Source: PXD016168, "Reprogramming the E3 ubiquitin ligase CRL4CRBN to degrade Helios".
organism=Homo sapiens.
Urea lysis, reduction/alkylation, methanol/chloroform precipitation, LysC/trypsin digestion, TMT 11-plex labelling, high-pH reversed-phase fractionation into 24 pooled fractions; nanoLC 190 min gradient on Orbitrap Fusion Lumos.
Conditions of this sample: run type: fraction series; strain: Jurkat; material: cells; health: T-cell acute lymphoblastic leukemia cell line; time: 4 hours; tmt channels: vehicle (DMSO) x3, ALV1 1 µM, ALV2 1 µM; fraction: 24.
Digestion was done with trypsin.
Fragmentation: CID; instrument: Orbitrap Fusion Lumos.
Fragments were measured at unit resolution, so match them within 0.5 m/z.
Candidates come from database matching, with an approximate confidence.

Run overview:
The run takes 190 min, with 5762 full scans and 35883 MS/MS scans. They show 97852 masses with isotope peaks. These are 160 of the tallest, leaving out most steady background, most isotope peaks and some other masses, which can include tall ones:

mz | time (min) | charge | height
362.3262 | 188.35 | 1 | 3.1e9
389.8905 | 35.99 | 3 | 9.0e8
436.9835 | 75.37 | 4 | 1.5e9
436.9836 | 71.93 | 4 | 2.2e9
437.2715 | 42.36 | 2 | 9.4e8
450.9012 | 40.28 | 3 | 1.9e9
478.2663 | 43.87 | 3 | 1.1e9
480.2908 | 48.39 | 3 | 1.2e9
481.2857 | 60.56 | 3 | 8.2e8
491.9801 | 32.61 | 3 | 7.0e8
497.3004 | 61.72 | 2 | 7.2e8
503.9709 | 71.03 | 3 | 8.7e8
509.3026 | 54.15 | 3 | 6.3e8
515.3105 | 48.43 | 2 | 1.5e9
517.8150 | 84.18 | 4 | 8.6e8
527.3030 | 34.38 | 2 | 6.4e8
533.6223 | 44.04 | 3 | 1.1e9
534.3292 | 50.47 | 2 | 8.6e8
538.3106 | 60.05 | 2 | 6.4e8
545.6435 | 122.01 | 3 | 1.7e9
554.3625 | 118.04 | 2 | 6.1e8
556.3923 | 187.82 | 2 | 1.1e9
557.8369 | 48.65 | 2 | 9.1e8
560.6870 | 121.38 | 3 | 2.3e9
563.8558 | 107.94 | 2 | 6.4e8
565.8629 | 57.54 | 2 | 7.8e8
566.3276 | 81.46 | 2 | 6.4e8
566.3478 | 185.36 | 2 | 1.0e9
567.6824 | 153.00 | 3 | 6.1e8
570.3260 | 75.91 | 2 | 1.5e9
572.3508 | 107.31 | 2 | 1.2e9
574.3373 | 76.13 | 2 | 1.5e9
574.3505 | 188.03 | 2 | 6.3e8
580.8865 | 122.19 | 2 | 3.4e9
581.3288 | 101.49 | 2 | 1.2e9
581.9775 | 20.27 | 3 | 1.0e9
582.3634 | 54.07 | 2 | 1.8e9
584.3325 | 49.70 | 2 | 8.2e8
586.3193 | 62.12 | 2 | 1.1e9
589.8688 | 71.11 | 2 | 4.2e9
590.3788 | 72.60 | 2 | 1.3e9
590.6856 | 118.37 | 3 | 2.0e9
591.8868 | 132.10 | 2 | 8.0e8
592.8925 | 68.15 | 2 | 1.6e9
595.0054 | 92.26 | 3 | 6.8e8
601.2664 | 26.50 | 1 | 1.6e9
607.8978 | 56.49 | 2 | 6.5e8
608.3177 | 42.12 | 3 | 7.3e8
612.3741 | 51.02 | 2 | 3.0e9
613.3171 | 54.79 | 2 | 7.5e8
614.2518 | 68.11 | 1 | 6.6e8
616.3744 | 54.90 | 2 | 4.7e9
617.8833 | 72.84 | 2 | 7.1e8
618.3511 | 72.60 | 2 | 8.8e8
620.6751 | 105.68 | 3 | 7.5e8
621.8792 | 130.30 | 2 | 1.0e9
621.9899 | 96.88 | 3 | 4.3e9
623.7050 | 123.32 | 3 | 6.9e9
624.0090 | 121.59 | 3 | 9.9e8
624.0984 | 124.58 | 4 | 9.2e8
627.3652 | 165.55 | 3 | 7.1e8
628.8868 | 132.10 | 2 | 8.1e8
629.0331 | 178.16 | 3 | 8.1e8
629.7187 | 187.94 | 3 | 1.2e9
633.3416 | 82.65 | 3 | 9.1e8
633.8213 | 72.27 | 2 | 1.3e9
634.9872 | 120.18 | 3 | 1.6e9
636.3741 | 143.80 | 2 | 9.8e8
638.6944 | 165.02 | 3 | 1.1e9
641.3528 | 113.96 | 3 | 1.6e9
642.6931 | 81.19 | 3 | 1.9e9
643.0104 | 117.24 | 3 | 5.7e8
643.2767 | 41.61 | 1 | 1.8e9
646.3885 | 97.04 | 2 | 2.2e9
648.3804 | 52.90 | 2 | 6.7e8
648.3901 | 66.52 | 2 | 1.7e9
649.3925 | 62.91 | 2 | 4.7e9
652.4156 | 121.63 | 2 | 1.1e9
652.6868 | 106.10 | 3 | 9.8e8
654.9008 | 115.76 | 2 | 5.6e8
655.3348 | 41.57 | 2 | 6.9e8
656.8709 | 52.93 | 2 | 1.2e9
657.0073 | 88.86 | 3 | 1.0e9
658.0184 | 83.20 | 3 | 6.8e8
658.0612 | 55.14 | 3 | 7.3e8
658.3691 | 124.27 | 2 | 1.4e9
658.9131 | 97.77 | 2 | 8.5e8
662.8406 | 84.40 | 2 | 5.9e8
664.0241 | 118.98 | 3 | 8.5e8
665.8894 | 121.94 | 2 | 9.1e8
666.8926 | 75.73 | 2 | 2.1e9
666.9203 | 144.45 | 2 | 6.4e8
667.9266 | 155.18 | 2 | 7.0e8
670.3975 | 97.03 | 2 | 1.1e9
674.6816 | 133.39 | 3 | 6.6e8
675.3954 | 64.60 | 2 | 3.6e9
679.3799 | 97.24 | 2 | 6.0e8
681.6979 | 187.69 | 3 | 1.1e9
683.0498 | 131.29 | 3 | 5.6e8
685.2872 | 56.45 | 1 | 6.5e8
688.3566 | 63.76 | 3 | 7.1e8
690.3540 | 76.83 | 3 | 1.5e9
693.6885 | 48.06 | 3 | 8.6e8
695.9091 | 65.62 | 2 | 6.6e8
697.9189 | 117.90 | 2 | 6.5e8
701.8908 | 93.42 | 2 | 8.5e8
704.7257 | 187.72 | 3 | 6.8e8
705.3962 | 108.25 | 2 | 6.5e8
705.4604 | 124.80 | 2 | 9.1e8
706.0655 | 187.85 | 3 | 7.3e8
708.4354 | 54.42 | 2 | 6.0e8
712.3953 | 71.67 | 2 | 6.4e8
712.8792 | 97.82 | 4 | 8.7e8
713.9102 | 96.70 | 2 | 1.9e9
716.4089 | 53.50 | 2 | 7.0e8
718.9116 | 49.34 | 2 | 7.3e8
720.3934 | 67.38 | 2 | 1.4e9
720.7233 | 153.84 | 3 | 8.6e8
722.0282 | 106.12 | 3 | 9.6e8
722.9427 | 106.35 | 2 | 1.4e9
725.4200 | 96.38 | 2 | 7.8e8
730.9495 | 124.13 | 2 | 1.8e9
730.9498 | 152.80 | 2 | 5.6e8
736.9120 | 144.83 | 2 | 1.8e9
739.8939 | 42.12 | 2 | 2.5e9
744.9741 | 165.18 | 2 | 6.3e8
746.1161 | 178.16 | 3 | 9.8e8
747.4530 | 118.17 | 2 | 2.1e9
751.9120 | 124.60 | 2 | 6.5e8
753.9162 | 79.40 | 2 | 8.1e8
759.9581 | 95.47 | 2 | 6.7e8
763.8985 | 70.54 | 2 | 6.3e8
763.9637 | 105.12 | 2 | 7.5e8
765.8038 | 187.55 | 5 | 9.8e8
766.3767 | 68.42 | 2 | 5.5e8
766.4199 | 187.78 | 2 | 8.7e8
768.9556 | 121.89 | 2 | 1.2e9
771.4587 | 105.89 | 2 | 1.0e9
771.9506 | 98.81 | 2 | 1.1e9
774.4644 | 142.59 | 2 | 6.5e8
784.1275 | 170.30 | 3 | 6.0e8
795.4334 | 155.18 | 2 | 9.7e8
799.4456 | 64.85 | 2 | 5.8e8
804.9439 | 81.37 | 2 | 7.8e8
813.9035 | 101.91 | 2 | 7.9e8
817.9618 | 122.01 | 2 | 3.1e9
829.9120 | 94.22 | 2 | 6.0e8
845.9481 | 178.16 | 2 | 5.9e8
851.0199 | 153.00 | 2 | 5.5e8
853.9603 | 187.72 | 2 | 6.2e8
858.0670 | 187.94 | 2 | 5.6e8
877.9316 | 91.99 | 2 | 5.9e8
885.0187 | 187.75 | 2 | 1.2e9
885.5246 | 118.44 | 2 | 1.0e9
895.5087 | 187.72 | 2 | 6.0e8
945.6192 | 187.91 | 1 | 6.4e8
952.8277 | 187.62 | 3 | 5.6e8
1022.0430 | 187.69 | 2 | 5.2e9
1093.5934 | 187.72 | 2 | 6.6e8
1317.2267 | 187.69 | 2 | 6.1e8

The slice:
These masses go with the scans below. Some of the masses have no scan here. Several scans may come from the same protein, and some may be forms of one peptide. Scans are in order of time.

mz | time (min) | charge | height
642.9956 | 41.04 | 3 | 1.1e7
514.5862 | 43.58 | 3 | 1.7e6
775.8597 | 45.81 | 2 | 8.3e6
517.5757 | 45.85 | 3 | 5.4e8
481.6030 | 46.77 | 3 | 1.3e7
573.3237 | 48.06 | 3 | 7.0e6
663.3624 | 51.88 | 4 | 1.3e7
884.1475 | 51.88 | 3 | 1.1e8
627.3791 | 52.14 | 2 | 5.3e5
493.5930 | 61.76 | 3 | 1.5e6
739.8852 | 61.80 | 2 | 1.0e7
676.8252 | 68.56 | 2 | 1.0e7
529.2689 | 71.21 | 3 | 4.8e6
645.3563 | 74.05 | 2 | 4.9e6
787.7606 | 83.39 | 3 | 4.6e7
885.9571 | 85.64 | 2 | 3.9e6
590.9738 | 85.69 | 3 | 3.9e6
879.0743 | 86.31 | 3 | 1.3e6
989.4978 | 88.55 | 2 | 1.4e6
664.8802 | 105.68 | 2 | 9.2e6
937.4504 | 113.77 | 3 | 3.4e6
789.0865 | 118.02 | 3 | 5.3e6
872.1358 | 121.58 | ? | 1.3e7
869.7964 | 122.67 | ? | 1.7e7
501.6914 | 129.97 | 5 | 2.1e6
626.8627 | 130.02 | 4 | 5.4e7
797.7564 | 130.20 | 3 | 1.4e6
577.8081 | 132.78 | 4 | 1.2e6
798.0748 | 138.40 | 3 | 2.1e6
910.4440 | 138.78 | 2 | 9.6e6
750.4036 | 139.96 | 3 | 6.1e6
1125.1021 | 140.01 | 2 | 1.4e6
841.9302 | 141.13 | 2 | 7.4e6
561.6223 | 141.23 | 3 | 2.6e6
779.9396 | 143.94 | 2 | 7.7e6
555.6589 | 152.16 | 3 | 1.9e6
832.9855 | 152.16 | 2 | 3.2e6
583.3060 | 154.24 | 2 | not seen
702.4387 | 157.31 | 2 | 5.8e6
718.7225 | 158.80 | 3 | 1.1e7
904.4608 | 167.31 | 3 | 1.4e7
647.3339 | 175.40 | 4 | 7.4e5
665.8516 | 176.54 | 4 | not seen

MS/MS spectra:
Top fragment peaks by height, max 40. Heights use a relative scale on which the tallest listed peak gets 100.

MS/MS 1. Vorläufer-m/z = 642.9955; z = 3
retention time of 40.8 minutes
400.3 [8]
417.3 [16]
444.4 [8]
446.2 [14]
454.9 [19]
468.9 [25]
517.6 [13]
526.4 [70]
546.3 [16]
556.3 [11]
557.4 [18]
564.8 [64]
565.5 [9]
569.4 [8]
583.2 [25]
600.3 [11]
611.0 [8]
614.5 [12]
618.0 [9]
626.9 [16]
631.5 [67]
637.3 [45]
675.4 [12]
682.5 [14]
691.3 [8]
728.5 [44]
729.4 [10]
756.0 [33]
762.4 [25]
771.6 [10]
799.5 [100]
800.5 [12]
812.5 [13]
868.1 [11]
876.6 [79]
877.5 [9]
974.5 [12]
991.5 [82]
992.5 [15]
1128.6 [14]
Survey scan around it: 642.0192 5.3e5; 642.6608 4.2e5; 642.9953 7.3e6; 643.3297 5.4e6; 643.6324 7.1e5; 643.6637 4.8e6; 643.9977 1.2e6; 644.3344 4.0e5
Sequence: (tmt)-TILGNAHDNSEELER
Chance of being right: 99%
Other possibilities: none found
Ion assignments: y3 (417.3); b2 (444.4); b7++ (468.9); b8++ (526.4); y4 (546.3); b3 (557.4); y9++ (564.8); y10++ (600.3); b4 (614.5); b10-H2O++ (618.0); b10++ (626.9); p-H2O+++ (637.3); y5 (675.4); b11-H2O++ (682.5); b11++ (691.3); b5 (728.5); b5 iso1 (729.4); b12++ (756.0); y6 (762.4); a6 (771.6); b6 (799.5); b6 iso1 (800.5); b13++ (812.5); b14-H2O++ (868.1); y7 or b14++ (876.6); y8 (991.5); y8 iso1 (992.5); y9 (1128.6)

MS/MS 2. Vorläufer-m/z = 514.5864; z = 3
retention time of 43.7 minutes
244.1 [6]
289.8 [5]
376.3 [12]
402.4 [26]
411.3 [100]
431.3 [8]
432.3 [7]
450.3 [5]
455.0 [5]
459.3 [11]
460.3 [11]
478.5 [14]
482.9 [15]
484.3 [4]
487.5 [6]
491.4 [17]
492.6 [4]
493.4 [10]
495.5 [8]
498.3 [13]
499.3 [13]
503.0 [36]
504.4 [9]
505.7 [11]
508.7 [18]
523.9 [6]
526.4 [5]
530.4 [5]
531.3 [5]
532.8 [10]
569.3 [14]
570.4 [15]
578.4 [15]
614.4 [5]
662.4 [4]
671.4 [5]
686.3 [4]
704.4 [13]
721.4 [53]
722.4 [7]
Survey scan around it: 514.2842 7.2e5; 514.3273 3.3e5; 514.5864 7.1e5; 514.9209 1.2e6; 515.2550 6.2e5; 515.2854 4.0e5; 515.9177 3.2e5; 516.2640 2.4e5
Sequence: ISNYGWDQSDK(tmt)
Chance of being right: 99%
Other possibilities: none found
Ion assignments: y3++ (289.8); y1 (376.3); y5-H2O++ (402.4); y5++ (411.3); a4 (450.3); b8++ (482.9); y2 (491.4); y6++ (504.4); p-H2O+++ (508.7); y7-H2O++ (523.9); b9++ (526.4); y7++ (532.8); y3 (578.4); y8++ (614.4); y9-H2O++ (662.4); y9++ (671.4); b6-NH3 (704.4); b6 (721.4); b6 iso1 (722.4)

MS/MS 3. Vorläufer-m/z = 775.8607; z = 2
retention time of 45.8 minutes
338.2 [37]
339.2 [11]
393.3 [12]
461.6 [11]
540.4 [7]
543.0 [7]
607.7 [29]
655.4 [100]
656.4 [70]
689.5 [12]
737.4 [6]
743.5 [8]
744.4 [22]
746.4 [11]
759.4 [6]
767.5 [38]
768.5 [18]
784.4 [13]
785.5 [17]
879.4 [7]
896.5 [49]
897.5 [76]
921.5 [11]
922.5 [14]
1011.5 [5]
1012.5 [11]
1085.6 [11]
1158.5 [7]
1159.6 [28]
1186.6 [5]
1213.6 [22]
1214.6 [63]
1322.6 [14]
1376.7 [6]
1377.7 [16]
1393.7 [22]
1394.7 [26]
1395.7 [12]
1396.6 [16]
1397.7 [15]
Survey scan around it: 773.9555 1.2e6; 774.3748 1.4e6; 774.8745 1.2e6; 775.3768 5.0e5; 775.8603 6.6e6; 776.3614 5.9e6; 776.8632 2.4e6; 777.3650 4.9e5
Sequence: (tmt)-YFDEHYEYR
Chance of being right: 99%
Other possibilities: none found
Ion assignments: y2 (338.2); b1 (393.3); b5++ (461.6); b2 (540.4); b6++ (543.0); b3 (655.4); b4 (784.4); y6-NH3 (879.4); y6 (896.5); b5 (921.5); y7 (1011.5); y8 (1158.5); b7 (1213.6); b8 (1376.7)

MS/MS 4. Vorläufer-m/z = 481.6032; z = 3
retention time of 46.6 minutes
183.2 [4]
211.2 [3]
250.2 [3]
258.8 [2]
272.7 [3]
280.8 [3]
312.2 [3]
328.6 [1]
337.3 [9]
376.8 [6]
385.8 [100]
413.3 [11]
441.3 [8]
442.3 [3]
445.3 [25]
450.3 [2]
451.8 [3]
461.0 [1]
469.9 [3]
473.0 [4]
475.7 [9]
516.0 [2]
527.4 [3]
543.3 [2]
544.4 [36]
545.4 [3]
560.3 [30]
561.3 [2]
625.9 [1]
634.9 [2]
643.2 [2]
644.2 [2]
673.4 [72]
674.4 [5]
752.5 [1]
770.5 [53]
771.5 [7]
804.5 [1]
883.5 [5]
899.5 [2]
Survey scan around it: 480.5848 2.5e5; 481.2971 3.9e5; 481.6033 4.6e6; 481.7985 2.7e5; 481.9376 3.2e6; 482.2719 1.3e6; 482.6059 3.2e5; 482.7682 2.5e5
Sequence: (tmt)-SQVEPLFTHR
Chance of being right: 99%
Other possibilities: none found
Ion assignments: y4++ (280.8); y2 (312.2); y5++ (337.3); y6++ or b5++ (385.8); y3 (413.3); y7-H2O++ (441.3); b2 (445.3); y7++ (450.3); p-H2O+++ (475.7); b3-NH3 (527.4); b3 (544.4); b3 iso1 (545.4); y4 (560.3); y4 iso1 (561.3); y5 or b4 (673.4); y6 or b5 (770.5); b6 (883.5); y7 (899.5)

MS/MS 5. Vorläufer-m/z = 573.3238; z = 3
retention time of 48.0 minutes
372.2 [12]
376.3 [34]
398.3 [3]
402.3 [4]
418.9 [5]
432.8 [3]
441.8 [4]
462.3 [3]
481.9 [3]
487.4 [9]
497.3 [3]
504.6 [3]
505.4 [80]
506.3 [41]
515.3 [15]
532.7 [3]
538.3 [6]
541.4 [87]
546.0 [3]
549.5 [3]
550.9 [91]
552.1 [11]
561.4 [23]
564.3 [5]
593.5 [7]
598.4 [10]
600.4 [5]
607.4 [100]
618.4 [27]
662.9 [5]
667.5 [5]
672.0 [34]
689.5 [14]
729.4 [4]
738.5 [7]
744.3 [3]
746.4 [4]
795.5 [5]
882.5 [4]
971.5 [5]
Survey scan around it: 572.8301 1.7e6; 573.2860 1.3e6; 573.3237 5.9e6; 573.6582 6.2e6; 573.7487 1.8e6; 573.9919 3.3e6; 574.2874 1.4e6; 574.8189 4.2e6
Sequence: (tmt)-AAPPTAGSM(ox)AIEK(tmt)
Chance of being right: 99%
Other possibilities: none found
Ion assignments: b2 (372.2); y1 (376.3); b7++ (398.3); y5++ (418.9); b8-H2O++ (432.8); b8++ (441.8); y6++ (462.3); y2-H2O (487.4); y2 (505.4); b9++ (515.3); b10++ (550.9); b11-H2O++ (598.4); y3-H2O (600.4); b11++ (607.4); y3 (618.4); b12-H2O++ (662.9); b5 (667.5); b12++ (672.0); y4 (689.5); b6 (738.5); b7 (795.5); b8 (882.5)

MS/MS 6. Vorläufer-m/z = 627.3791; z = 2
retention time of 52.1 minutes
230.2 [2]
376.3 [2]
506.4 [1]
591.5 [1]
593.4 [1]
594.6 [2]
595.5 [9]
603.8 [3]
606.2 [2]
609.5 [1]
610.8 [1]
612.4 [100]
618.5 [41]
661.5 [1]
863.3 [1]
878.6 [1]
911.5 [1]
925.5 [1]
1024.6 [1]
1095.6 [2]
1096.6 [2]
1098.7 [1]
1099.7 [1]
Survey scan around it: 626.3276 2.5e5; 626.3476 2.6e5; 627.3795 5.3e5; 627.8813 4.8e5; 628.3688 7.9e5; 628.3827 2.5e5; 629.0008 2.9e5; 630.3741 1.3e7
Sequence: (tmt)-LYSPTSK(tmt)
Chance of being right: 50%
Other possibilities: none found
Ion assignments: y1 (376.3); b2 (506.4); p-H2O++ (618.5); b6 (878.6)

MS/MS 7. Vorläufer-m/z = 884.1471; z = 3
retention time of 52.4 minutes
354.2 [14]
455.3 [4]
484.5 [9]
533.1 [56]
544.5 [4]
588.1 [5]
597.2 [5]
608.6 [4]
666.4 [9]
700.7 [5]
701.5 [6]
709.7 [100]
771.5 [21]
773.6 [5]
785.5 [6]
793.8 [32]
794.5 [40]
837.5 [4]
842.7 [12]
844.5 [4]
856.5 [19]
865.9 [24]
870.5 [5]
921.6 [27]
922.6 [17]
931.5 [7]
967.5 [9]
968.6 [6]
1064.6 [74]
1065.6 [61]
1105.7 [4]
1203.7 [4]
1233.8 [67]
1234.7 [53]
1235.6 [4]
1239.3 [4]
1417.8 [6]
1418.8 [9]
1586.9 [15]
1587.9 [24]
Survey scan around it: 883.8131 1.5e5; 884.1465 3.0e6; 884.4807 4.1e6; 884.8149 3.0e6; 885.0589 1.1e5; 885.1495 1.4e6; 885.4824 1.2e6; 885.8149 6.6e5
Sequence: (tmt)-PQPLQQPSQPQQPPPTQQAVAR
Chance of being right: 99%
Other possibilities: none found
Ion assignments: b2 (455.3); y9++ (484.5); y10++ (533.1); y5 (544.5); y11++ (597.2); y13++ (709.7); b12++ (793.8); b13++ (842.7); y16-H2O++ (856.5); y16++ (865.9); y8 (870.5); b6 (921.6); b6 iso1 (922.6); y9 (967.5); y9 iso1 (968.6); y10 (1064.6); y10 iso1 (1065.6); b8 (1105.7); b9 (1233.8); b9 iso1 (1234.7); y13 (1417.8); b12 (1586.9)

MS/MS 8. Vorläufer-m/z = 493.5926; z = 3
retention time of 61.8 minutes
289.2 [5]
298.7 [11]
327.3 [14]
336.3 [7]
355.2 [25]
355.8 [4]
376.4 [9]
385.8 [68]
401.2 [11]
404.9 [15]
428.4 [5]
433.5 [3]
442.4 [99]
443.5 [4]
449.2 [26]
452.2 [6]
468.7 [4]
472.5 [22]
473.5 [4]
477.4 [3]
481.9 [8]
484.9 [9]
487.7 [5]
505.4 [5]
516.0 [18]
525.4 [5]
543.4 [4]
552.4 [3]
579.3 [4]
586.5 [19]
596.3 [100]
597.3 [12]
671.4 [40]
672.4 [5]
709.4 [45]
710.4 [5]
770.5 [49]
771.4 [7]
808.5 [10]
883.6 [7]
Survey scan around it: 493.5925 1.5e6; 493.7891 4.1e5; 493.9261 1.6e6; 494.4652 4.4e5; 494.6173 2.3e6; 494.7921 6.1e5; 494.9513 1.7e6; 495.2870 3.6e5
Sequence: (tmt)-EPSQVIFC(cam)NR
Chance of being right: 99%
Other possibilities: none found
Ion assignments: y2 (289.2); y4++ (298.7); y5++ (355.2); b5++ (385.8); y6++ (404.9); a2 (428.4); b6++ (442.4); y3 (449.2); y7++ (468.7); b7++ (516.0); b3-H2O (525.4); b3 (543.4); y4-NH3 (579.3); y4 (596.3); y4 iso1 (597.3); b4 (671.4); b4 iso1 (672.4); y5 (709.4); y5 iso1 (710.4); b5 (770.5); b5 iso1 (771.4); y6 (808.5); b6 (883.6)

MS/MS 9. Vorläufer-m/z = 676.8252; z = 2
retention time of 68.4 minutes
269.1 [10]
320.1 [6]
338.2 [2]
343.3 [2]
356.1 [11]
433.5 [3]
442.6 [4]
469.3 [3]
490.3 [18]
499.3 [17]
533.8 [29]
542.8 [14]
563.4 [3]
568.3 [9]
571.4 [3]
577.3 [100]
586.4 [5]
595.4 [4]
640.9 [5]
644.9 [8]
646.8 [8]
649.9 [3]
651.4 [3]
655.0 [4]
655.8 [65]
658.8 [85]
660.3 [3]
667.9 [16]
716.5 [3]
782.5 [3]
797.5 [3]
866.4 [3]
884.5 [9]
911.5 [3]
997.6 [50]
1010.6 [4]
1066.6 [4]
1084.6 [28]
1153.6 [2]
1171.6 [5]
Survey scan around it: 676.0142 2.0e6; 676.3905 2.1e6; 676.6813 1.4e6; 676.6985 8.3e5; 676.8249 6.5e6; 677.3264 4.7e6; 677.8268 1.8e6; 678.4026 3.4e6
Sequence: (tmt)-TTYDSSLSSY
Chance of being right: 99%
Other possibilities: none found
Ion assignments: y2 (269.1); y3-H2O (338.2); y3 (356.1); y4 (469.3); b3-H2O (577.3); b3 (595.4); p-H2O++ (667.9); b5 (797.5); b6-H2O (866.4); b6 (884.5); b7 (997.6); b8-H2O (1066.6); b8 (1084.6); b9-H2O (1153.6); b9 (1171.6)

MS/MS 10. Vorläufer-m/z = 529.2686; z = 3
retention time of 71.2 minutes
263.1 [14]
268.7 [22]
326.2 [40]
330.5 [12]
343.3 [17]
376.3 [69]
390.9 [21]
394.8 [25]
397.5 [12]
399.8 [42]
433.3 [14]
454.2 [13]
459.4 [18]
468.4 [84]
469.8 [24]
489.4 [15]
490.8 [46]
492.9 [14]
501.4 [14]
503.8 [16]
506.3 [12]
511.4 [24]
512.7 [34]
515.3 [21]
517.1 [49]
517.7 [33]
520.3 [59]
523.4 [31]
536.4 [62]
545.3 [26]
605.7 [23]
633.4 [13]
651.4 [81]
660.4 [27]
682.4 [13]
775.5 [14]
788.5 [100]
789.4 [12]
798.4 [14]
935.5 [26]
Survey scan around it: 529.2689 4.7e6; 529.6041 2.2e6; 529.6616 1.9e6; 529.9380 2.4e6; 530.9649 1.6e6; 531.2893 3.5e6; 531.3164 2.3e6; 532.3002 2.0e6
Sequence: (tmt)-DSLDQFDC(cam)K(tmt)
Chance of being right: 99%
Other possibilities: none found
Ion assignments: y2++ (268.7); y3++ (326.2); y1 (376.3); b5++ (394.8); y4++ (399.8); b6-H2O++ (459.4); b6++ (468.4); p-H2O+++ (523.4); y2 (536.4); b3 (545.3); b8++ (605.7); y3-H2O (633.4); y3 (651.4); b4 (660.4); b5 (788.5); b5 iso1 (789.4); y4 (798.4); b6 (935.5)

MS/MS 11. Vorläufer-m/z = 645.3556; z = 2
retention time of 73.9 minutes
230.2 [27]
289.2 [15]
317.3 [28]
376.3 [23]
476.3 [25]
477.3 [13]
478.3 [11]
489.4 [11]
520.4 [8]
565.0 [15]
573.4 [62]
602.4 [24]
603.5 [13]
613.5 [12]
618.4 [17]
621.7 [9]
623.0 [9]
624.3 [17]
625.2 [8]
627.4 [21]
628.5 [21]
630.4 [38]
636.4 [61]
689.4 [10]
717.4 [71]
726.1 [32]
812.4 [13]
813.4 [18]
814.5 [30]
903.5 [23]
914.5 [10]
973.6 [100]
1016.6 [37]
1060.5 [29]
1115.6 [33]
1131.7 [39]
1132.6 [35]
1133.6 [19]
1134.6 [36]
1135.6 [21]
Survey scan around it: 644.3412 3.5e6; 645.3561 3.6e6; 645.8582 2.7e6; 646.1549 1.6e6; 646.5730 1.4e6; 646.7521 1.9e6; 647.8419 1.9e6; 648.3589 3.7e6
Sequence: (tmt)-SPSSEWLVR
Chance of being right: 98%
Other possibilities: none found
Ion assignments: a1 (289.2); b1 (317.3); y4 (573.4); p-H2O++ (636.4); a5 (689.4); b5 (717.4); b6 (903.5); y8 (973.6); b7 (1016.6); b8 (1115.6)

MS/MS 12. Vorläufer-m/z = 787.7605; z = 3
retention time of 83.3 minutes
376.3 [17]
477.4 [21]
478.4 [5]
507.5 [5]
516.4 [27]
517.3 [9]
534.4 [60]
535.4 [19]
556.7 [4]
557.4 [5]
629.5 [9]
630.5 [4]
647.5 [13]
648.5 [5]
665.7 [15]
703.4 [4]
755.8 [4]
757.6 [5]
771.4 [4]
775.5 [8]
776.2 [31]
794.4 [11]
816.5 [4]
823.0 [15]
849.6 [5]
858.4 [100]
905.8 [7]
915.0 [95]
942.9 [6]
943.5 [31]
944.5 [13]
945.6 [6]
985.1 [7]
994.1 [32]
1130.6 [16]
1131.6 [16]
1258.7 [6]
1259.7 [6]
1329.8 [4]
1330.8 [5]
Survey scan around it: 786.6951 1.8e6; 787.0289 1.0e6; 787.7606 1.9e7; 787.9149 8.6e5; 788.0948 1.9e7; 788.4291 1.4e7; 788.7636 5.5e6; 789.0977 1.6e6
Sequence: (tmt)-QSEELQSVQAQEGALGTK(tmt)
Chance of being right: 99%
Other possibilities: none found
Ion assignments: y1 (376.3); y2 (477.4); y2 iso1 (478.4); y3-H2O or b7++ (516.4); y3 (534.4); y3 iso1 (535.4); b3-NH3 (557.4); y4-H2O (629.5); y4 (647.5); y4 iso1 (648.5); b10++ (665.7); b4 (703.4); y6-H2O (757.6); y6 (775.5); b12++ (794.4); b5 (816.5); b14++ (858.4); b8 (1130.6); b9 (1258.7); b10 (1329.8); y11 (1330.8)

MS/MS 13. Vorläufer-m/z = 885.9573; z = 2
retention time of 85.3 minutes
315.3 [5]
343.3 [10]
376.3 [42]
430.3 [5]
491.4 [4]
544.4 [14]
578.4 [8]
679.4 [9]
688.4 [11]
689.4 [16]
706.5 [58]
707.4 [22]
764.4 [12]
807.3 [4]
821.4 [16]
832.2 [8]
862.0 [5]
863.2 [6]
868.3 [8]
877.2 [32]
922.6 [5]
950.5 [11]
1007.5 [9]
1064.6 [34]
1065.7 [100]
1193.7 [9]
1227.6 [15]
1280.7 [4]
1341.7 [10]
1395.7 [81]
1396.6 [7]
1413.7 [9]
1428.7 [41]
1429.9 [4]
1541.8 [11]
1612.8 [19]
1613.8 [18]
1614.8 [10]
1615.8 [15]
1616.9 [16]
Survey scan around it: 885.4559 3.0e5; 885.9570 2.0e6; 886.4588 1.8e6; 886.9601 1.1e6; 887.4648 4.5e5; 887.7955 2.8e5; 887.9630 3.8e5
Compared with scan 2, this peptide measures about 229.16 Da heavier. The peaks in common include scan 2's y1, y2 and y3. Shifted by that mass: scan 2's b6 to 950.5.
Sequence: (tmt)-ISNYGWDQSDK(tmt)
Chance of being right: 99%
Other possibilities: none found
Ion assignments: a1 (315.3); b1 (343.3); y1 (376.3); b2 (430.3); y2 (491.4); b3 (544.4); y3 (578.4); a4 (679.4); y4-H2O (688.4); b4-H2O or y4-NH3 (689.4); y4 (706.5); b4 (707.4); b5 (764.4); y5 (821.4); p-H2O++ (877.2); a6 (922.6); b6 (950.5); y6 (1007.5); y7 (1064.6); b7 (1065.7); b8 (1193.7); y8 (1227.6); b9 (1280.7); y9 (1341.7); b10 (1395.7); b10 iso1 (1396.6); y10 (1428.7)

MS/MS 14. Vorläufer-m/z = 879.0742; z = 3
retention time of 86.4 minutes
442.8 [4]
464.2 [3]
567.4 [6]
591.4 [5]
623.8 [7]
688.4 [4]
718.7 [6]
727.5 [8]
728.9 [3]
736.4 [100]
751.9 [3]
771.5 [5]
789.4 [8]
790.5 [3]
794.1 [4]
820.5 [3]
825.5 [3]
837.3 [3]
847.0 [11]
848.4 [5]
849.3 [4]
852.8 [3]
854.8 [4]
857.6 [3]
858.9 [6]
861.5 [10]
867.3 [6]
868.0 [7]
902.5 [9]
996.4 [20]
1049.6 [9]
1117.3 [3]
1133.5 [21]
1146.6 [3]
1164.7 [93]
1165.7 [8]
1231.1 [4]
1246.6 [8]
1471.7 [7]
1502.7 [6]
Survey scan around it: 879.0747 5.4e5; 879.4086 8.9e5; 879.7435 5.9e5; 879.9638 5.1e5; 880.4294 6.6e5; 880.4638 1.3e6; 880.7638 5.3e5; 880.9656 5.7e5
Sequence: (tmt)-GDSQATLFDPQLHDGSC(cam)IC(cam)ER
Chance of being right: 99%
Other possibilities: none found
Ion assignments: y3 (464.2); y9++ (567.4); y10++ (623.8); b5 (688.4); y12-H2O++ (727.5); y12++ (736.4); b12++ (751.9); b6-H2O (771.5); b6 (789.4); b6 iso1 (790.5); y13++ (794.1); b13++ (820.5); b7 (902.5); y8 (996.4); b8 (1049.6); y9 (1133.5); b9-H2O (1146.6); b9 (1164.7); b9 iso1 (1165.7); b20++ (1231.1); y10 (1246.6); y12 (1471.7); b12 (1502.7)

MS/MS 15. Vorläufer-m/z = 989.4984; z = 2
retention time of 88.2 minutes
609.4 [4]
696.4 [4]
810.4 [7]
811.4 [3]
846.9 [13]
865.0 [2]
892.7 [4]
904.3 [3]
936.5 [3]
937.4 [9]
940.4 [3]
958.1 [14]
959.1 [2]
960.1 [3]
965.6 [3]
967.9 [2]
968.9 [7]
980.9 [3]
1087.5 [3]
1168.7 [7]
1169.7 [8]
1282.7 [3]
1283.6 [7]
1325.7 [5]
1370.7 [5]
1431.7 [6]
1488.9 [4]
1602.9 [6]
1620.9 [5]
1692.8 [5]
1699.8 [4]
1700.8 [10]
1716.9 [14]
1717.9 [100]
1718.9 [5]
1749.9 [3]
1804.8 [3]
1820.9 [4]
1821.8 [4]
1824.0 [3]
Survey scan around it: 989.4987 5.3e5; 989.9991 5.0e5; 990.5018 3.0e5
Sequence: no confident match

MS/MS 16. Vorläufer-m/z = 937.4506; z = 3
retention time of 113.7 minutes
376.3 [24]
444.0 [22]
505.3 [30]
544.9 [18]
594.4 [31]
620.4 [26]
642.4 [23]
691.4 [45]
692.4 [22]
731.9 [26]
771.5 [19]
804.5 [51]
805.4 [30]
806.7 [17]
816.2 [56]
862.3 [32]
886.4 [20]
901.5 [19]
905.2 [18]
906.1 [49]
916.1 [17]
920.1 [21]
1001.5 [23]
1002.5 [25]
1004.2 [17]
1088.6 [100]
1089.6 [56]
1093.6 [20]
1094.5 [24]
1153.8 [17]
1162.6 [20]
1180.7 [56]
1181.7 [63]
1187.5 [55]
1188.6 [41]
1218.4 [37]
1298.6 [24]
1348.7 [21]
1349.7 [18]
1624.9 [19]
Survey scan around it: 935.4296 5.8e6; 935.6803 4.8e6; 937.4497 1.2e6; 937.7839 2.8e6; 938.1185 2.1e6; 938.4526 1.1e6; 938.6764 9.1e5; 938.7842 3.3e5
Sequence: (tmt)-ENFALEC(cam)SPAFQVSDDEHEK(tmt)
Chance of being right: 99%
Other possibilities: none found
Ion assignments: y1 (376.3); y5++ (444.0); y2 (505.3); y7++ (544.9); y8++ (594.4); b3 (620.4); y3 (642.4); b4 (691.4); b4 iso1 (692.4); y10++ (731.9); y4 (771.5); b5 (804.5); b5 iso1 (805.4); y12++ (816.2); b13++ (862.3); y5 (886.4); y6 (1001.5); y15++ (1004.2); y7 (1088.6); y7 iso1 (1089.6); b7 (1093.6); b18++ (1153.8); b8-H2O (1162.6); b8 (1180.7); y8 (1187.5); y8 iso1 (1188.6); b19++ (1218.4); y9-NH3 (1298.6); b10 (1348.7); b10 iso1 (1349.7)

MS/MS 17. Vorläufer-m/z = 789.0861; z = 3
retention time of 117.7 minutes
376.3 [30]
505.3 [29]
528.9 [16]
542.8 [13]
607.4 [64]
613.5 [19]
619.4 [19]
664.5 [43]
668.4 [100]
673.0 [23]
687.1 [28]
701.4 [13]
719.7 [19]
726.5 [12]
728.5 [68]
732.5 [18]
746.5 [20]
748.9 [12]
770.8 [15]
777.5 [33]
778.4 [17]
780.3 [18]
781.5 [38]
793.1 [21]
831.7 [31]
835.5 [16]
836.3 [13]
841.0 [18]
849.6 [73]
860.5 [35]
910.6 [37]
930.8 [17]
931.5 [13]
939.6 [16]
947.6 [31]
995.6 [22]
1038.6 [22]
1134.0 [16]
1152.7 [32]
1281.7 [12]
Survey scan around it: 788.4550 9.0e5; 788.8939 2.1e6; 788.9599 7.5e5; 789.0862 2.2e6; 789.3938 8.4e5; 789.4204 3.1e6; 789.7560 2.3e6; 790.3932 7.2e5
Sequence: (tmt)-IEFLQSHENQEIYQ(deam)K(tmt)
Chance of being right: 99%
Other possibilities: none found
Ion assignments: y1 (376.3); y2 (505.3); b7++ (542.8); b8++ (607.4); b3 (619.4); b9++ (664.5); y3 (668.4); b10++ (728.5); b4 (732.5); y4 (781.5); b11++ (793.1); b12++ (849.6); b5 (860.5); y5 (910.6); b13++ (930.8); b6 or y13++ (947.6); b14++ (995.6); y6 (1038.6); y7 (1152.7); y8 (1281.7)

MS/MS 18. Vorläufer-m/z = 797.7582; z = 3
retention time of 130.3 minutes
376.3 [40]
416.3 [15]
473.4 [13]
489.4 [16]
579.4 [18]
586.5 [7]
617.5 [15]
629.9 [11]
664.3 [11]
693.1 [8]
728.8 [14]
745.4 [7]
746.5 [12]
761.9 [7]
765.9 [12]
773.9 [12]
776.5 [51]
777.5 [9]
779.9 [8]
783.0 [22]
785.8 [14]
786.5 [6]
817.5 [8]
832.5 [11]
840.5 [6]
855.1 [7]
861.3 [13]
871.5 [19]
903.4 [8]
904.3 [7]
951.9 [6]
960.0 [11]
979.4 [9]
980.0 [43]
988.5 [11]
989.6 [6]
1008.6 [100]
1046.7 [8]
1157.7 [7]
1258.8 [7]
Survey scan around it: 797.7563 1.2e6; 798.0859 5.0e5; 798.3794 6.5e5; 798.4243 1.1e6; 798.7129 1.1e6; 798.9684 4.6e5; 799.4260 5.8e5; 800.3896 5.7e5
Sequence: (tmt)-EAAWAITNATSGGS(fo)AEQIK(tmt)
Chance of being right: 70%
Other possibilities: (tmt)-EAAWAITNATS(fo)GGSAEQIK(tmt), probability 10%
Ion assignments, assuming the first: y1 (376.3); a3 (473.4); y2 (489.4); b9++ (579.4); y3 (617.5); b10++ (629.9); b11-H2O++ (664.3); b12-H2O++ (693.1); y4 (746.5); b6 (871.5); b17++ (951.9); b18++ (1008.6); y8 (1046.7); b9 (1157.7); b10 (1258.8)

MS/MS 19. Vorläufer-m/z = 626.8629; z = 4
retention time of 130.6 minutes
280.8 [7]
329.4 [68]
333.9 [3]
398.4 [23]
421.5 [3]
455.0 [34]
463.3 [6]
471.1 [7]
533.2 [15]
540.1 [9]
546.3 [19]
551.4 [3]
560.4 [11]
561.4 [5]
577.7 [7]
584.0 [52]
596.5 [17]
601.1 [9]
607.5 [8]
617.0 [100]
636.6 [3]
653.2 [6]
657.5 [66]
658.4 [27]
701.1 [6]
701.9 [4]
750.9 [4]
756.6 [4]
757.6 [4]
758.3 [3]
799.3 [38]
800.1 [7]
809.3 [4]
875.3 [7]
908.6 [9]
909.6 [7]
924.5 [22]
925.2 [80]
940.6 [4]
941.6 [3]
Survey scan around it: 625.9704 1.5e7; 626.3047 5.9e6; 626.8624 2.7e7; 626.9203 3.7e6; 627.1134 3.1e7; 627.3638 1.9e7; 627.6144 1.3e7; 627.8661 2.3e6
Sequence: (tmt)-LEGHELPADLPPHLVPPSK(tmt)
Chance of being right: 99%
Other possibilities: none found
Ion assignments: y3++ (280.8); y4++ (329.4); b4++ (333.9); b5++ (398.4); b6++ (455.0); y2 (463.3); y13+++ (533.2); b13+++ (546.3); y3 (560.4); y3 iso1 (561.4); b14+++ (584.0); b9++ (596.5); y9++ (601.1); b15+++ (617.0); b10++ (653.2); y4 (657.5); y4 iso1 (658.4); y5 (756.6); y13++ (799.3); b6 (908.6); b15++ (924.5)

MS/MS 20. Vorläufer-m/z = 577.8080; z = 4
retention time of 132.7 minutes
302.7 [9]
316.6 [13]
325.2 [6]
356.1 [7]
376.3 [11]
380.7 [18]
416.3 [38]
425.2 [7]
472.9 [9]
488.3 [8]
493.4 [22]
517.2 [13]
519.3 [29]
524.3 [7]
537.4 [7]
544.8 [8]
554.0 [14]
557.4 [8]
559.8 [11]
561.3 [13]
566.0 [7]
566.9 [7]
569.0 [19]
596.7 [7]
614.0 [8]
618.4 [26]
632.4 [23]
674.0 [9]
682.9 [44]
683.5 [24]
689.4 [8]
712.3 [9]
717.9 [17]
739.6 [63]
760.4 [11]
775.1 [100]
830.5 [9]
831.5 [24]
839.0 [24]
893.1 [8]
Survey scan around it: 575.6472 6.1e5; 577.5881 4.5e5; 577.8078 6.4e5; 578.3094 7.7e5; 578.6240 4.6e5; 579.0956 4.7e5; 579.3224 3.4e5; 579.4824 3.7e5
Sequence: (tmt)-EC(cam)LQALEFLHANQ(deam)VIHR
Chance of being right: 45%
Other possibilities: (tmt)-EC(cam)LQALEFLHAN(deam)QVIHR, probability 45%
Ion assignments, assuming the first: b5++ (416.3); y3 (425.2); y8++ (488.3); y12+++ (493.4); y13+++ (517.2); b2 (519.3); y4 (524.3); b7++ (537.4); y9++ (544.8); y14+++ (559.8); y10++ (618.4); b3 (632.4); y11++ (682.9); b16+++ (712.3); y12++ (739.6); b4 (760.4); y13++ (775.1); b5 (831.5); y14++ (839.0); b13++ (893.1)

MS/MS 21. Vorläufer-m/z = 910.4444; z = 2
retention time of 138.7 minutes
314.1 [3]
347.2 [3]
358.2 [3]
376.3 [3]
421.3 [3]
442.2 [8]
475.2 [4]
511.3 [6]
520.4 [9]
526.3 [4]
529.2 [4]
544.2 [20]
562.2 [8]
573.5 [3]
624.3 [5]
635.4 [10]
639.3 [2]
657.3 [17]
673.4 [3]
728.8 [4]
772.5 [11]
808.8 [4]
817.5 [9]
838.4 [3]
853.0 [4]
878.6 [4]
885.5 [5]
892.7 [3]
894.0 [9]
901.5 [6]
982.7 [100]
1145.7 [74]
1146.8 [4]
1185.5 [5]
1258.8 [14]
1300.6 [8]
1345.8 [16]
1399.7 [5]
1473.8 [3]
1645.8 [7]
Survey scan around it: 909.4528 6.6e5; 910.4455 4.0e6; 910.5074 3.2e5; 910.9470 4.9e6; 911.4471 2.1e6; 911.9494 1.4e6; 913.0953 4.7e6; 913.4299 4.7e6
Sequence: no confident match

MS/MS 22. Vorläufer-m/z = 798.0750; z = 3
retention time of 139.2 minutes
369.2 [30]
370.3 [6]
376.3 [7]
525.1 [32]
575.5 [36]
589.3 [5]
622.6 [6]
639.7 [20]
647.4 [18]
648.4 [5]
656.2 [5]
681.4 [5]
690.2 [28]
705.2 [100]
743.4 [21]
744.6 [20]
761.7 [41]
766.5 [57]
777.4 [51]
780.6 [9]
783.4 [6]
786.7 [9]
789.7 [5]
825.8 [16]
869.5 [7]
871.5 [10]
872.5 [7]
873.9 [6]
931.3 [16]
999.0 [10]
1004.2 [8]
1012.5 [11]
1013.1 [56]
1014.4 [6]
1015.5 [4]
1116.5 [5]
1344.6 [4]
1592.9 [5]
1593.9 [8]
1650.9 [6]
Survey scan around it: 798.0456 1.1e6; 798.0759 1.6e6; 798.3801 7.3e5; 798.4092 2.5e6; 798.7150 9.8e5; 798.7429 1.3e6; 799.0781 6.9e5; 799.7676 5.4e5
Sequence: (tmt)-AAFQPNQYQMLAGPGGYPPR
Chance of being right: 90%
Other possibilities: none found
Ion assignments: y3 (369.2); y3 iso1 (370.3); b8++ (575.5); y5 (589.3); y12++ (622.6); b4 (647.4); b4 iso1 (648.4); b10++ (705.2); y7 (743.4); b11++ (761.7); y8-NH3 (783.4); b13++ (825.8); y9 (871.5); b16++ (931.3); b17++ (1012.5); b12 (1592.9)

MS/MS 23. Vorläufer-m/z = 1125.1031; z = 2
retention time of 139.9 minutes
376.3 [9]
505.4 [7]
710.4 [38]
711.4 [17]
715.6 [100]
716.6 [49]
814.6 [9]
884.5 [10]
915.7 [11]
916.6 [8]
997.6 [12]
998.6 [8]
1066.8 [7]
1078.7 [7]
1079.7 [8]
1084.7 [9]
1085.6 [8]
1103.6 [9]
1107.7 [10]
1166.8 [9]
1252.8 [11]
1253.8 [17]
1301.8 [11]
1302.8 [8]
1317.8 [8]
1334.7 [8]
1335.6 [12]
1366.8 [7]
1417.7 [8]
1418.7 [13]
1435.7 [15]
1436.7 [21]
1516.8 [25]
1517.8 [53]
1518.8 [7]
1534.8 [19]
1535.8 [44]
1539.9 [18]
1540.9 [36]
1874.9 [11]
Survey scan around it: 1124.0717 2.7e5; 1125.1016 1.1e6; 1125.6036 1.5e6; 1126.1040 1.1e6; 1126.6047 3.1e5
Against scan 9, the neutral mass is about 896.56 Da heavier. The peaks in common include scan 9's b6, b7 and b8. Moved by the same mass: that scan's y3 to 1252.8 (y9 here).
Sequence: (tmt)-TTYDSSLSSYTVPLEK(tmt)
Chance of being right: 99%
Other possibilities: none found
Ion assignments: y1 (376.3); y2 (505.4); b4 (710.4); b4 iso1 (711.4); y4 (715.6); y4 iso1 (716.6); y5 (814.6); b6 (884.5); y6 (915.7); y6 iso1 (916.6); b7 (997.6); b7 iso1 (998.6); b8-H2O (1066.8); y7 (1078.7); b8 (1084.7); b8 iso1 (1085.6); y9 (1252.8); b10-NH3 (1317.8); b10 (1334.7); b11-H2O (1417.7); b11-NH3 (1418.7); b11 (1435.7); b12-H2O (1516.8); b12-NH3 (1517.8); b12-NH3 iso1 (1518.8); b12 (1534.8); y12 (1539.9)

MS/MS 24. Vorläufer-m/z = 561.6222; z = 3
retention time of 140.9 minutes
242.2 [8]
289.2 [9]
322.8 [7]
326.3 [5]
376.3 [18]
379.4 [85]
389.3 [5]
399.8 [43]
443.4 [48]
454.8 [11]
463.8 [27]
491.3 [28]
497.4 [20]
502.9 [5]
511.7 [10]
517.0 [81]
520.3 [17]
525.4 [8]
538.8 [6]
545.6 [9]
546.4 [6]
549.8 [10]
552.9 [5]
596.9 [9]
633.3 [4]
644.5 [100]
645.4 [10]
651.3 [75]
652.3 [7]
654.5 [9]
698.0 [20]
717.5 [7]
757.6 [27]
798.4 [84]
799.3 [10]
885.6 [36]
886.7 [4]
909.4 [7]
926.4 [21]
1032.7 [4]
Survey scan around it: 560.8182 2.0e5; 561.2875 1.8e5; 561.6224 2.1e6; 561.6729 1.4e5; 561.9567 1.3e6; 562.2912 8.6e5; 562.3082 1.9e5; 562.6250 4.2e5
Sequence: (tmt)-APVFLQFC(cam)DSGGR
Chance of being right: 99%
Other possibilities: none found
Ion assignments: y3 (289.2); b4++ (322.8); y6++ (326.3); y4 (376.3); b5++ (379.4); y7++ (399.8); b6++ (443.4); y8-H2O++ (454.8); y8++ (463.8); y5 (491.3); b3 (497.4); b7++ (517.0); y9++ (520.3); b8++ (596.9); y6-H2O (633.3); b4 (644.5); b4 iso1 (645.4); y6 (651.3); y6 iso1 (652.3); b9++ (654.5); b10++ (698.0); b11-H2O++ (717.5); b5 (757.6); y7 (798.4); y7 iso1 (799.3); b6 (885.6); b6 iso1 (886.7); y8-NH3 (909.4); y8 (926.4); b7 (1032.7)

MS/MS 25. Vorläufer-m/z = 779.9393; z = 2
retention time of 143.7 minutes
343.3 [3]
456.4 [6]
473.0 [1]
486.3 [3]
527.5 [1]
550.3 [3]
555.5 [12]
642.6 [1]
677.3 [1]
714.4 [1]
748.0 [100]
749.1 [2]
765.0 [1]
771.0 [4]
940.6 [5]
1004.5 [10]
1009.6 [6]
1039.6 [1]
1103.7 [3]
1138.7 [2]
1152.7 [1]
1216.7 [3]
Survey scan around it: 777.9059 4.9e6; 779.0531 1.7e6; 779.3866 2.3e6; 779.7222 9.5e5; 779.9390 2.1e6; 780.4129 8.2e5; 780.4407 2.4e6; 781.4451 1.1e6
Sequence: (tmt)-LLVPEIDEVM(ox)R
Chance of being right: 99%
Other possibilities: none found
Ion assignments: b1 (343.3); b2 (456.4); a3 (527.5); y4 (550.3); b3 (555.5); p-H2O++ (771.0); y8 (1004.5); b7 (1009.6); y9 (1103.7); b8 (1138.7); y10 (1216.7)

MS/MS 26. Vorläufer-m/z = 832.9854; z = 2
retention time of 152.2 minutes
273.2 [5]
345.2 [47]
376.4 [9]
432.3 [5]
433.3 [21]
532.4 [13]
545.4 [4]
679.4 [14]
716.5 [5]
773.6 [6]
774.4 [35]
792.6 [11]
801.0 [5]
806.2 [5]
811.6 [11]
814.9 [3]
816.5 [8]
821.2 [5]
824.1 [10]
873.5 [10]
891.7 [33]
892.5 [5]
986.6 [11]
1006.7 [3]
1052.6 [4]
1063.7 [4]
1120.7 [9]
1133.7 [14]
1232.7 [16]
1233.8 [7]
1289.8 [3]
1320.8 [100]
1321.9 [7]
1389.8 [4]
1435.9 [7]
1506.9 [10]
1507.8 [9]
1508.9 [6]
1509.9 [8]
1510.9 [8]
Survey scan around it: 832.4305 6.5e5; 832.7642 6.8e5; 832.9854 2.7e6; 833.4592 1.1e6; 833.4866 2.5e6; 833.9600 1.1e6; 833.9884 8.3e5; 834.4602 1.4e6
Sequence: (tmt)-N(deam)SLGGDVLFVGK(tmt)
Chance of being right: 99%
Other possibilities: none found
Ion assignments: b1 (345.2); y1 (376.4); b2 (432.3); y2 (433.3); y3 (532.4); b3 (545.4); y4 (679.4); b6 (774.4); y5 (792.6); p-H2O++ (824.1); b7 (873.5); y6 (891.7); y6 iso1 (892.5); b8 (986.6); y7 (1006.7); y8 (1063.7); y9 (1120.7); b9 (1133.7); b10 (1232.7); b11 (1289.8); y11 (1320.8); y11 iso1 (1321.9)

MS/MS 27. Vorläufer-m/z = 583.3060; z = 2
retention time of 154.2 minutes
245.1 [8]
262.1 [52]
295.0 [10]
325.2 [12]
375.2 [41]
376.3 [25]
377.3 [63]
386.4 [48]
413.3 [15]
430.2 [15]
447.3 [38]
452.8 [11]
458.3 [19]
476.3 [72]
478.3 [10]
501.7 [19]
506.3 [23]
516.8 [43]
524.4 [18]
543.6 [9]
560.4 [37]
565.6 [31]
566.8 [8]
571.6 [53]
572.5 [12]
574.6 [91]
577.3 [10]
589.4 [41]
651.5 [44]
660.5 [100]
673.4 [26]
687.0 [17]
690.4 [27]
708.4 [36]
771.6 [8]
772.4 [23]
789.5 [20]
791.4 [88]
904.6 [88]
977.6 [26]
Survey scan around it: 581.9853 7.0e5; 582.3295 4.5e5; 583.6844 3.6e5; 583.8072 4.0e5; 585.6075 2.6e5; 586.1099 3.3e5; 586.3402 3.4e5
Sequence: unidentified

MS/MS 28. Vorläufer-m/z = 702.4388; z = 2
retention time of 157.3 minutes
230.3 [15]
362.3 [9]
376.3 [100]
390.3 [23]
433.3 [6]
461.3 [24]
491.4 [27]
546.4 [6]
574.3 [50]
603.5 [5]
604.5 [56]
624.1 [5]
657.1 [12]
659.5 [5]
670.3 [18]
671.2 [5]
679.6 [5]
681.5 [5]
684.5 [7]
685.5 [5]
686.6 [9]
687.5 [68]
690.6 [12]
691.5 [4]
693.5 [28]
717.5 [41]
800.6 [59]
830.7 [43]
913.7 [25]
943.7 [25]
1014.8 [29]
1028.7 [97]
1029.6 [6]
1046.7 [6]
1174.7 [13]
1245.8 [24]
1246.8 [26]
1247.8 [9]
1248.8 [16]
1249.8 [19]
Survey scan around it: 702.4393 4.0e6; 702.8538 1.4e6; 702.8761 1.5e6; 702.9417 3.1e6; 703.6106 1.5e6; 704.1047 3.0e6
Sequence: (tmt)-C(cam)ALLILDK(tmt)
Chance of being right: 99%
Other possibilities: none found
Ion assignments: a1 (362.3); y1 (376.3); b1 (390.3); a2 (433.3); b2 (461.3); y2 (491.4); a3 (546.4); b3 (574.3); y3 (604.5); a4 (659.5); b4 (687.5); p-H2O++ (693.5); y4 (717.5); b5 (800.6); y5 (830.7); b6 (913.7); y6 (943.7); y7 (1014.8); b7 (1028.7); b7 iso1 (1029.6)

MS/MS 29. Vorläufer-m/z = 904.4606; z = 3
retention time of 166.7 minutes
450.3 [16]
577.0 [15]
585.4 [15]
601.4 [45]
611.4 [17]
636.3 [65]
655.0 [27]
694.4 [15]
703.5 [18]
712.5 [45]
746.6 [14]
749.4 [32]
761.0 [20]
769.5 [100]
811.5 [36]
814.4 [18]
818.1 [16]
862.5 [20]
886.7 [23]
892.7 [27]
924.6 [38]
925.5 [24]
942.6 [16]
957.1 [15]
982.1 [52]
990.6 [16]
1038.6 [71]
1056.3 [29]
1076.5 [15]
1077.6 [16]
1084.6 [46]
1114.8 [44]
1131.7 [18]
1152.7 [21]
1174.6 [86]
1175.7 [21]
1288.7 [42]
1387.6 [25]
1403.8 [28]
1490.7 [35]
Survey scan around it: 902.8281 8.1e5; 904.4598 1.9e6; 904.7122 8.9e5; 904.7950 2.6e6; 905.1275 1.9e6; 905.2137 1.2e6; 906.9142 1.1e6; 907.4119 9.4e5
Sequence: (tmt)-ELEPLLC(cam)HSDNPSQLIWTSSR
Chance of being right: 99%
Other possibilities: none found
Ion assignments: y4 (450.3); b3 (601.4); b8++ (611.4); y5 (636.3); b9++ (655.0); b10-H2O++ (703.5); b10++ (712.5); y6 (749.4); b11++ (769.5); b5 (811.5); y14++ (814.4); b12++ (818.1); y7 (862.5); b6 (924.6); b15++ (982.1); y8 (990.6); b16++ (1038.6); y18++ (1056.3); y9 (1077.6); b7 (1084.6); b17++ (1131.7); y10 (1174.6); y10 iso1 (1175.7); y11 (1288.7); y12 (1403.8); y13 (1490.7)

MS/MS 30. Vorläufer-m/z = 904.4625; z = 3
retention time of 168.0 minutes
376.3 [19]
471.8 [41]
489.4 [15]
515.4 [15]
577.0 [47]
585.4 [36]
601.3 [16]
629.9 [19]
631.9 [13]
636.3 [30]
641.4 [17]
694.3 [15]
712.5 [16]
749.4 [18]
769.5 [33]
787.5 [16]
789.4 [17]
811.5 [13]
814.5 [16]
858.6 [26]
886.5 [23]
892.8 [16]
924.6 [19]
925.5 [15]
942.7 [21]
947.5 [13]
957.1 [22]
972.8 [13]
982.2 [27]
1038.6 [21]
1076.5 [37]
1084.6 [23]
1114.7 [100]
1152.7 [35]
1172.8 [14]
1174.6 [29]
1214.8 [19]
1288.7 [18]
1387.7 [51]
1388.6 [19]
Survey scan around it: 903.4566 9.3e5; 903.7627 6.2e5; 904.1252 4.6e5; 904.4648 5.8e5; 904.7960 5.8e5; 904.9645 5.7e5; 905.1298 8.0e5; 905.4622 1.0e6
The same precursor as scan 29. The peaks in common include scan 29's b11++, b15++, b16++, y5, y6, y10, y11 and y14++.
Sequence: (tmt)-ELEPLLC(cam)HSDNPSQLIWTSSR
Chance of being right: 99%
Other possibilities: none found
Ion assignments: b3 (601.3); y5 (636.3); b10++ (712.5); y6 (749.4); b11++ (769.5); b5 (811.5); y14++ (814.5); b6 (924.6); b15++ (982.2); b16++ (1038.6); b7 (1084.6); y10 (1174.6); y11 (1288.7)

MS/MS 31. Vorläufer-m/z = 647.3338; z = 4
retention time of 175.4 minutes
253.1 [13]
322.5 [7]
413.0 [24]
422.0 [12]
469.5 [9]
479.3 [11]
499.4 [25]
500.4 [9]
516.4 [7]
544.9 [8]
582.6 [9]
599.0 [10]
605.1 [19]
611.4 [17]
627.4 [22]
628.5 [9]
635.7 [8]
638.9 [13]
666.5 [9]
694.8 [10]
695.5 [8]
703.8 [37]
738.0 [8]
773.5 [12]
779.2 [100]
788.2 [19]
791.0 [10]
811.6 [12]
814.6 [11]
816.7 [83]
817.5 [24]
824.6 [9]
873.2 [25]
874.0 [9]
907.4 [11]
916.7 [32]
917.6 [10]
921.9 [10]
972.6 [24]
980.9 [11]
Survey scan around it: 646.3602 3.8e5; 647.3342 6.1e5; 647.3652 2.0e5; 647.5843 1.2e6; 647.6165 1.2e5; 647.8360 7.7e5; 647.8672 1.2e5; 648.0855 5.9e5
Sequence: (tmt)-LGVQQSLGWVHYMIHEPEPH
Chance of being right: 99%
Other possibilities: none found
Ion assignments: y2 (253.1); y4 (479.3); b3 (499.4); b3 iso1 (500.4); y13+++ (544.9); y14+++ (582.6); b4 (627.4); b4 iso1 (628.5); y11++ (694.8); b16+++ (703.8); b18+++ or y12-H2O++ (779.2); y12++ (788.2); y13++ (816.7); b6-H2O (824.6); y14++ (873.2); y15++ (916.7); b14++ (921.9)

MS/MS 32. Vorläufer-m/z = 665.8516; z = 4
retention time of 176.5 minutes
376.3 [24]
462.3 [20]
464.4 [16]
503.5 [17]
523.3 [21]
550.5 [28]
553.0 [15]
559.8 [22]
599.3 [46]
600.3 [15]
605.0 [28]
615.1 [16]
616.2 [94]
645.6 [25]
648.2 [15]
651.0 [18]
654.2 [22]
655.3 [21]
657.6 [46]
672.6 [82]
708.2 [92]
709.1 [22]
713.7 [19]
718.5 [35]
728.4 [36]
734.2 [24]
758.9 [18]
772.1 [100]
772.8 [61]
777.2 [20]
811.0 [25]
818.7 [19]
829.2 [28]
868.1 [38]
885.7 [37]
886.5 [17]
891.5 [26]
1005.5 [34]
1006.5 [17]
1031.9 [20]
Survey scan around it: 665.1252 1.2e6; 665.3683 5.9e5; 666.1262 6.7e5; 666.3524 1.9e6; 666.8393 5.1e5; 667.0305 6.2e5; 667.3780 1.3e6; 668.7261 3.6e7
Sequence: (tmt)-LRPNLEFMLAQLNYEHETGR
Chance of being right: 99%
Other possibilities: none found
Ion assignments: y4 (462.3); y8++ (503.5); b7++ (550.5); y9++ (559.8); y5 (599.3); y5 iso1 (600.3); b8++ (616.2); b9++ (672.6); b10++ (708.2); y6 (728.4); b11++ (772.1); b13++ (885.7); y7 (891.5); y8 (1005.5); y8 iso1 (1006.5); b15++ (1031.9)

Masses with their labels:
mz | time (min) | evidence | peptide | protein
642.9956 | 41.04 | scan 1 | (tmt)-TILGNAHDNSEELER | ANKRD44
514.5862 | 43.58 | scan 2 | ISNYGWDQSDK(tmt) | CACYBP
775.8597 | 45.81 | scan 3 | (tmt)-YFDEHYEYR | CKS2
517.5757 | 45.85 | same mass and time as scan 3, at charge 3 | (tmt)-YFDEHYEYR | CKS2
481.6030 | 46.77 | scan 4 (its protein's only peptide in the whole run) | (tmt)-SQVEPLFTHR | WDR73 (rests on one peptide)
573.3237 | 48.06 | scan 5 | (tmt)-AAPPTAGSM(ox)AIEK(tmt) | UTP20
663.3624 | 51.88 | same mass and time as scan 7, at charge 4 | (tmt)-PQPLQQPSQPQQPPPTQQAVAR | ATXN2L
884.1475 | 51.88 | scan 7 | (tmt)-PQPLQQPSQPQQPPPTQQAVAR | ATXN2L
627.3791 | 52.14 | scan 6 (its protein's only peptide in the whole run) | (tmt)-LYSPTSK(tmt) (uncertain) | TBC1D14, if the peptide is right (rests on one peptide)
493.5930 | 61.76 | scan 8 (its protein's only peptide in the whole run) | (tmt)-EPSQVIFC(cam)NR | VHL (rests on one peptide)
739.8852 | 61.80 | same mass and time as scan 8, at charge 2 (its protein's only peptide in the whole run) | (tmt)-EPSQVIFC(cam)NR | VHL (rests on one peptide)
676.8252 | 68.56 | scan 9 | (tmt)-TTYDSSLSSY | ATXN2L
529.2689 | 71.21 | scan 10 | (tmt)-DSLDQFDC(cam)K(tmt) | XPO5
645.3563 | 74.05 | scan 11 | (tmt)-SPSSEWLVR | GPATCH2L
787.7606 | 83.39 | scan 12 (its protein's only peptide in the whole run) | (tmt)-QSEELQSVQAQEGALGTK(tmt) | CENPO (rests on one peptide)
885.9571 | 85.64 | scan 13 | (tmt)-ISNYGWDQSDK(tmt) | CACYBP
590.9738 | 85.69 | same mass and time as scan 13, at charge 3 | (tmt)-ISNYGWDQSDK(tmt) | CACYBP
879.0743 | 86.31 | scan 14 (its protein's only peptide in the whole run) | (tmt)-GDSQATLFDPQLHDGSC(cam)IC(cam)ER | ENTREP3 (rests on one peptide)
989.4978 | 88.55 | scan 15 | not assigned | -
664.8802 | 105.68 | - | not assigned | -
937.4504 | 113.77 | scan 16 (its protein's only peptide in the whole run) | (tmt)-ENFALEC(cam)SPAFQVSDDEHEK(tmt) | SGO2 (rests on one peptide)
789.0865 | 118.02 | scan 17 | (tmt)-IEFLQSHENQEIYQ(deam)K(tmt) | KPNA1 (or a close relative)
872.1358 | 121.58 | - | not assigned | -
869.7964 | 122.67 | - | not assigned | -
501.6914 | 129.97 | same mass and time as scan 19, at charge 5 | (tmt)-LEGHELPADLPPHLVPPSK(tmt) | EHD1
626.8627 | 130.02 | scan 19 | (tmt)-LEGHELPADLPPHLVPPSK(tmt) | EHD1
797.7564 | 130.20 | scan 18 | (tmt)-EAAWAITNATSGGS(fo)AEQIK(tmt) (uncertain) | KPNA1, if the peptide is right
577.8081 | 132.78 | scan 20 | (tmt)-EC(cam)LQALEFLHANQ(deam)VIHR (site uncertain) | PAK2
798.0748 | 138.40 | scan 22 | (tmt)-AAFQPNQYQMLAGPGGYPPR | XRN2
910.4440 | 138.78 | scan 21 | not assigned | -
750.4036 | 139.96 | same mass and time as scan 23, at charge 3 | (tmt)-TTYDSSLSSYTVPLEK(tmt) | ATXN2L
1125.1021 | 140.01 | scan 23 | (tmt)-TTYDSSLSSYTVPLEK(tmt) | ATXN2L
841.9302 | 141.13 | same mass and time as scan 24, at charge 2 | (tmt)-APVFLQFC(cam)DSGGR | TMEM259
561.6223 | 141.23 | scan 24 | (tmt)-APVFLQFC(cam)DSGGR | TMEM259
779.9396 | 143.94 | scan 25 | (tmt)-LLVPEIDEVM(ox)R | UTP20
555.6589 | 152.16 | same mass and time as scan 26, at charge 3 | (tmt)-N(deam)SLGGDVLFVGK(tmt) | XRN2
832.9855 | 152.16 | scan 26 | (tmt)-N(deam)SLGGDVLFVGK(tmt) | XRN2
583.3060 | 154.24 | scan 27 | not assigned | -
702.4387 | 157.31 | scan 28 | (tmt)-C(cam)ALLILDK(tmt) | ANKRD44
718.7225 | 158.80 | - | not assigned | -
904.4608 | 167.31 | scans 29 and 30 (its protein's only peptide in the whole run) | (tmt)-ELEPLLC(cam)HSDNPSQLIWTSSR | HSD17B7 (rests on one peptide)
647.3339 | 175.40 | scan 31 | (tmt)-LGVQQSLGWVHYMIHEPEPH | CKS2
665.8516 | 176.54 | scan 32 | (tmt)-LRPNLEFMLAQLNYEHETGR | UTP20

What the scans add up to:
- Scans 1 and 28: 2 peptides of Serine/threonine-protein phosphatase 6 regulatory ankyrin repeat subunit B (ANKRD44, Q8N8A2). These scans cover residues 488-502 and 921-928 of its 993 residues.
- Scans 3 and 31: 2 peptides of Cyclin-dependent kinases regulatory subunit 2 (CKS2, P33552). These scans cover residues 12-20 and 46-65 of its 79 residues.
- Scans 5, 25 and 32: 3 peptides of Small subunit processome component 20 homolog (UTP20, O75691). These scans cover residues 454-466, 2236-2246 and 2281-2300 of its 2785 residues.
- Scans 7, 9 and 23: 3 peptides of Ataxin-2-like protein (ATXN2L, Q8WWM7). These scans cover residues 4-25 and 268-283 of its 1075 residues.
- Scans 22 and 26: 2 peptides of 5'-3' exoribonuclease 2 (XRN2, Q9H0D6). These scans cover residues 677-688 and 902-921 of its 950 residues.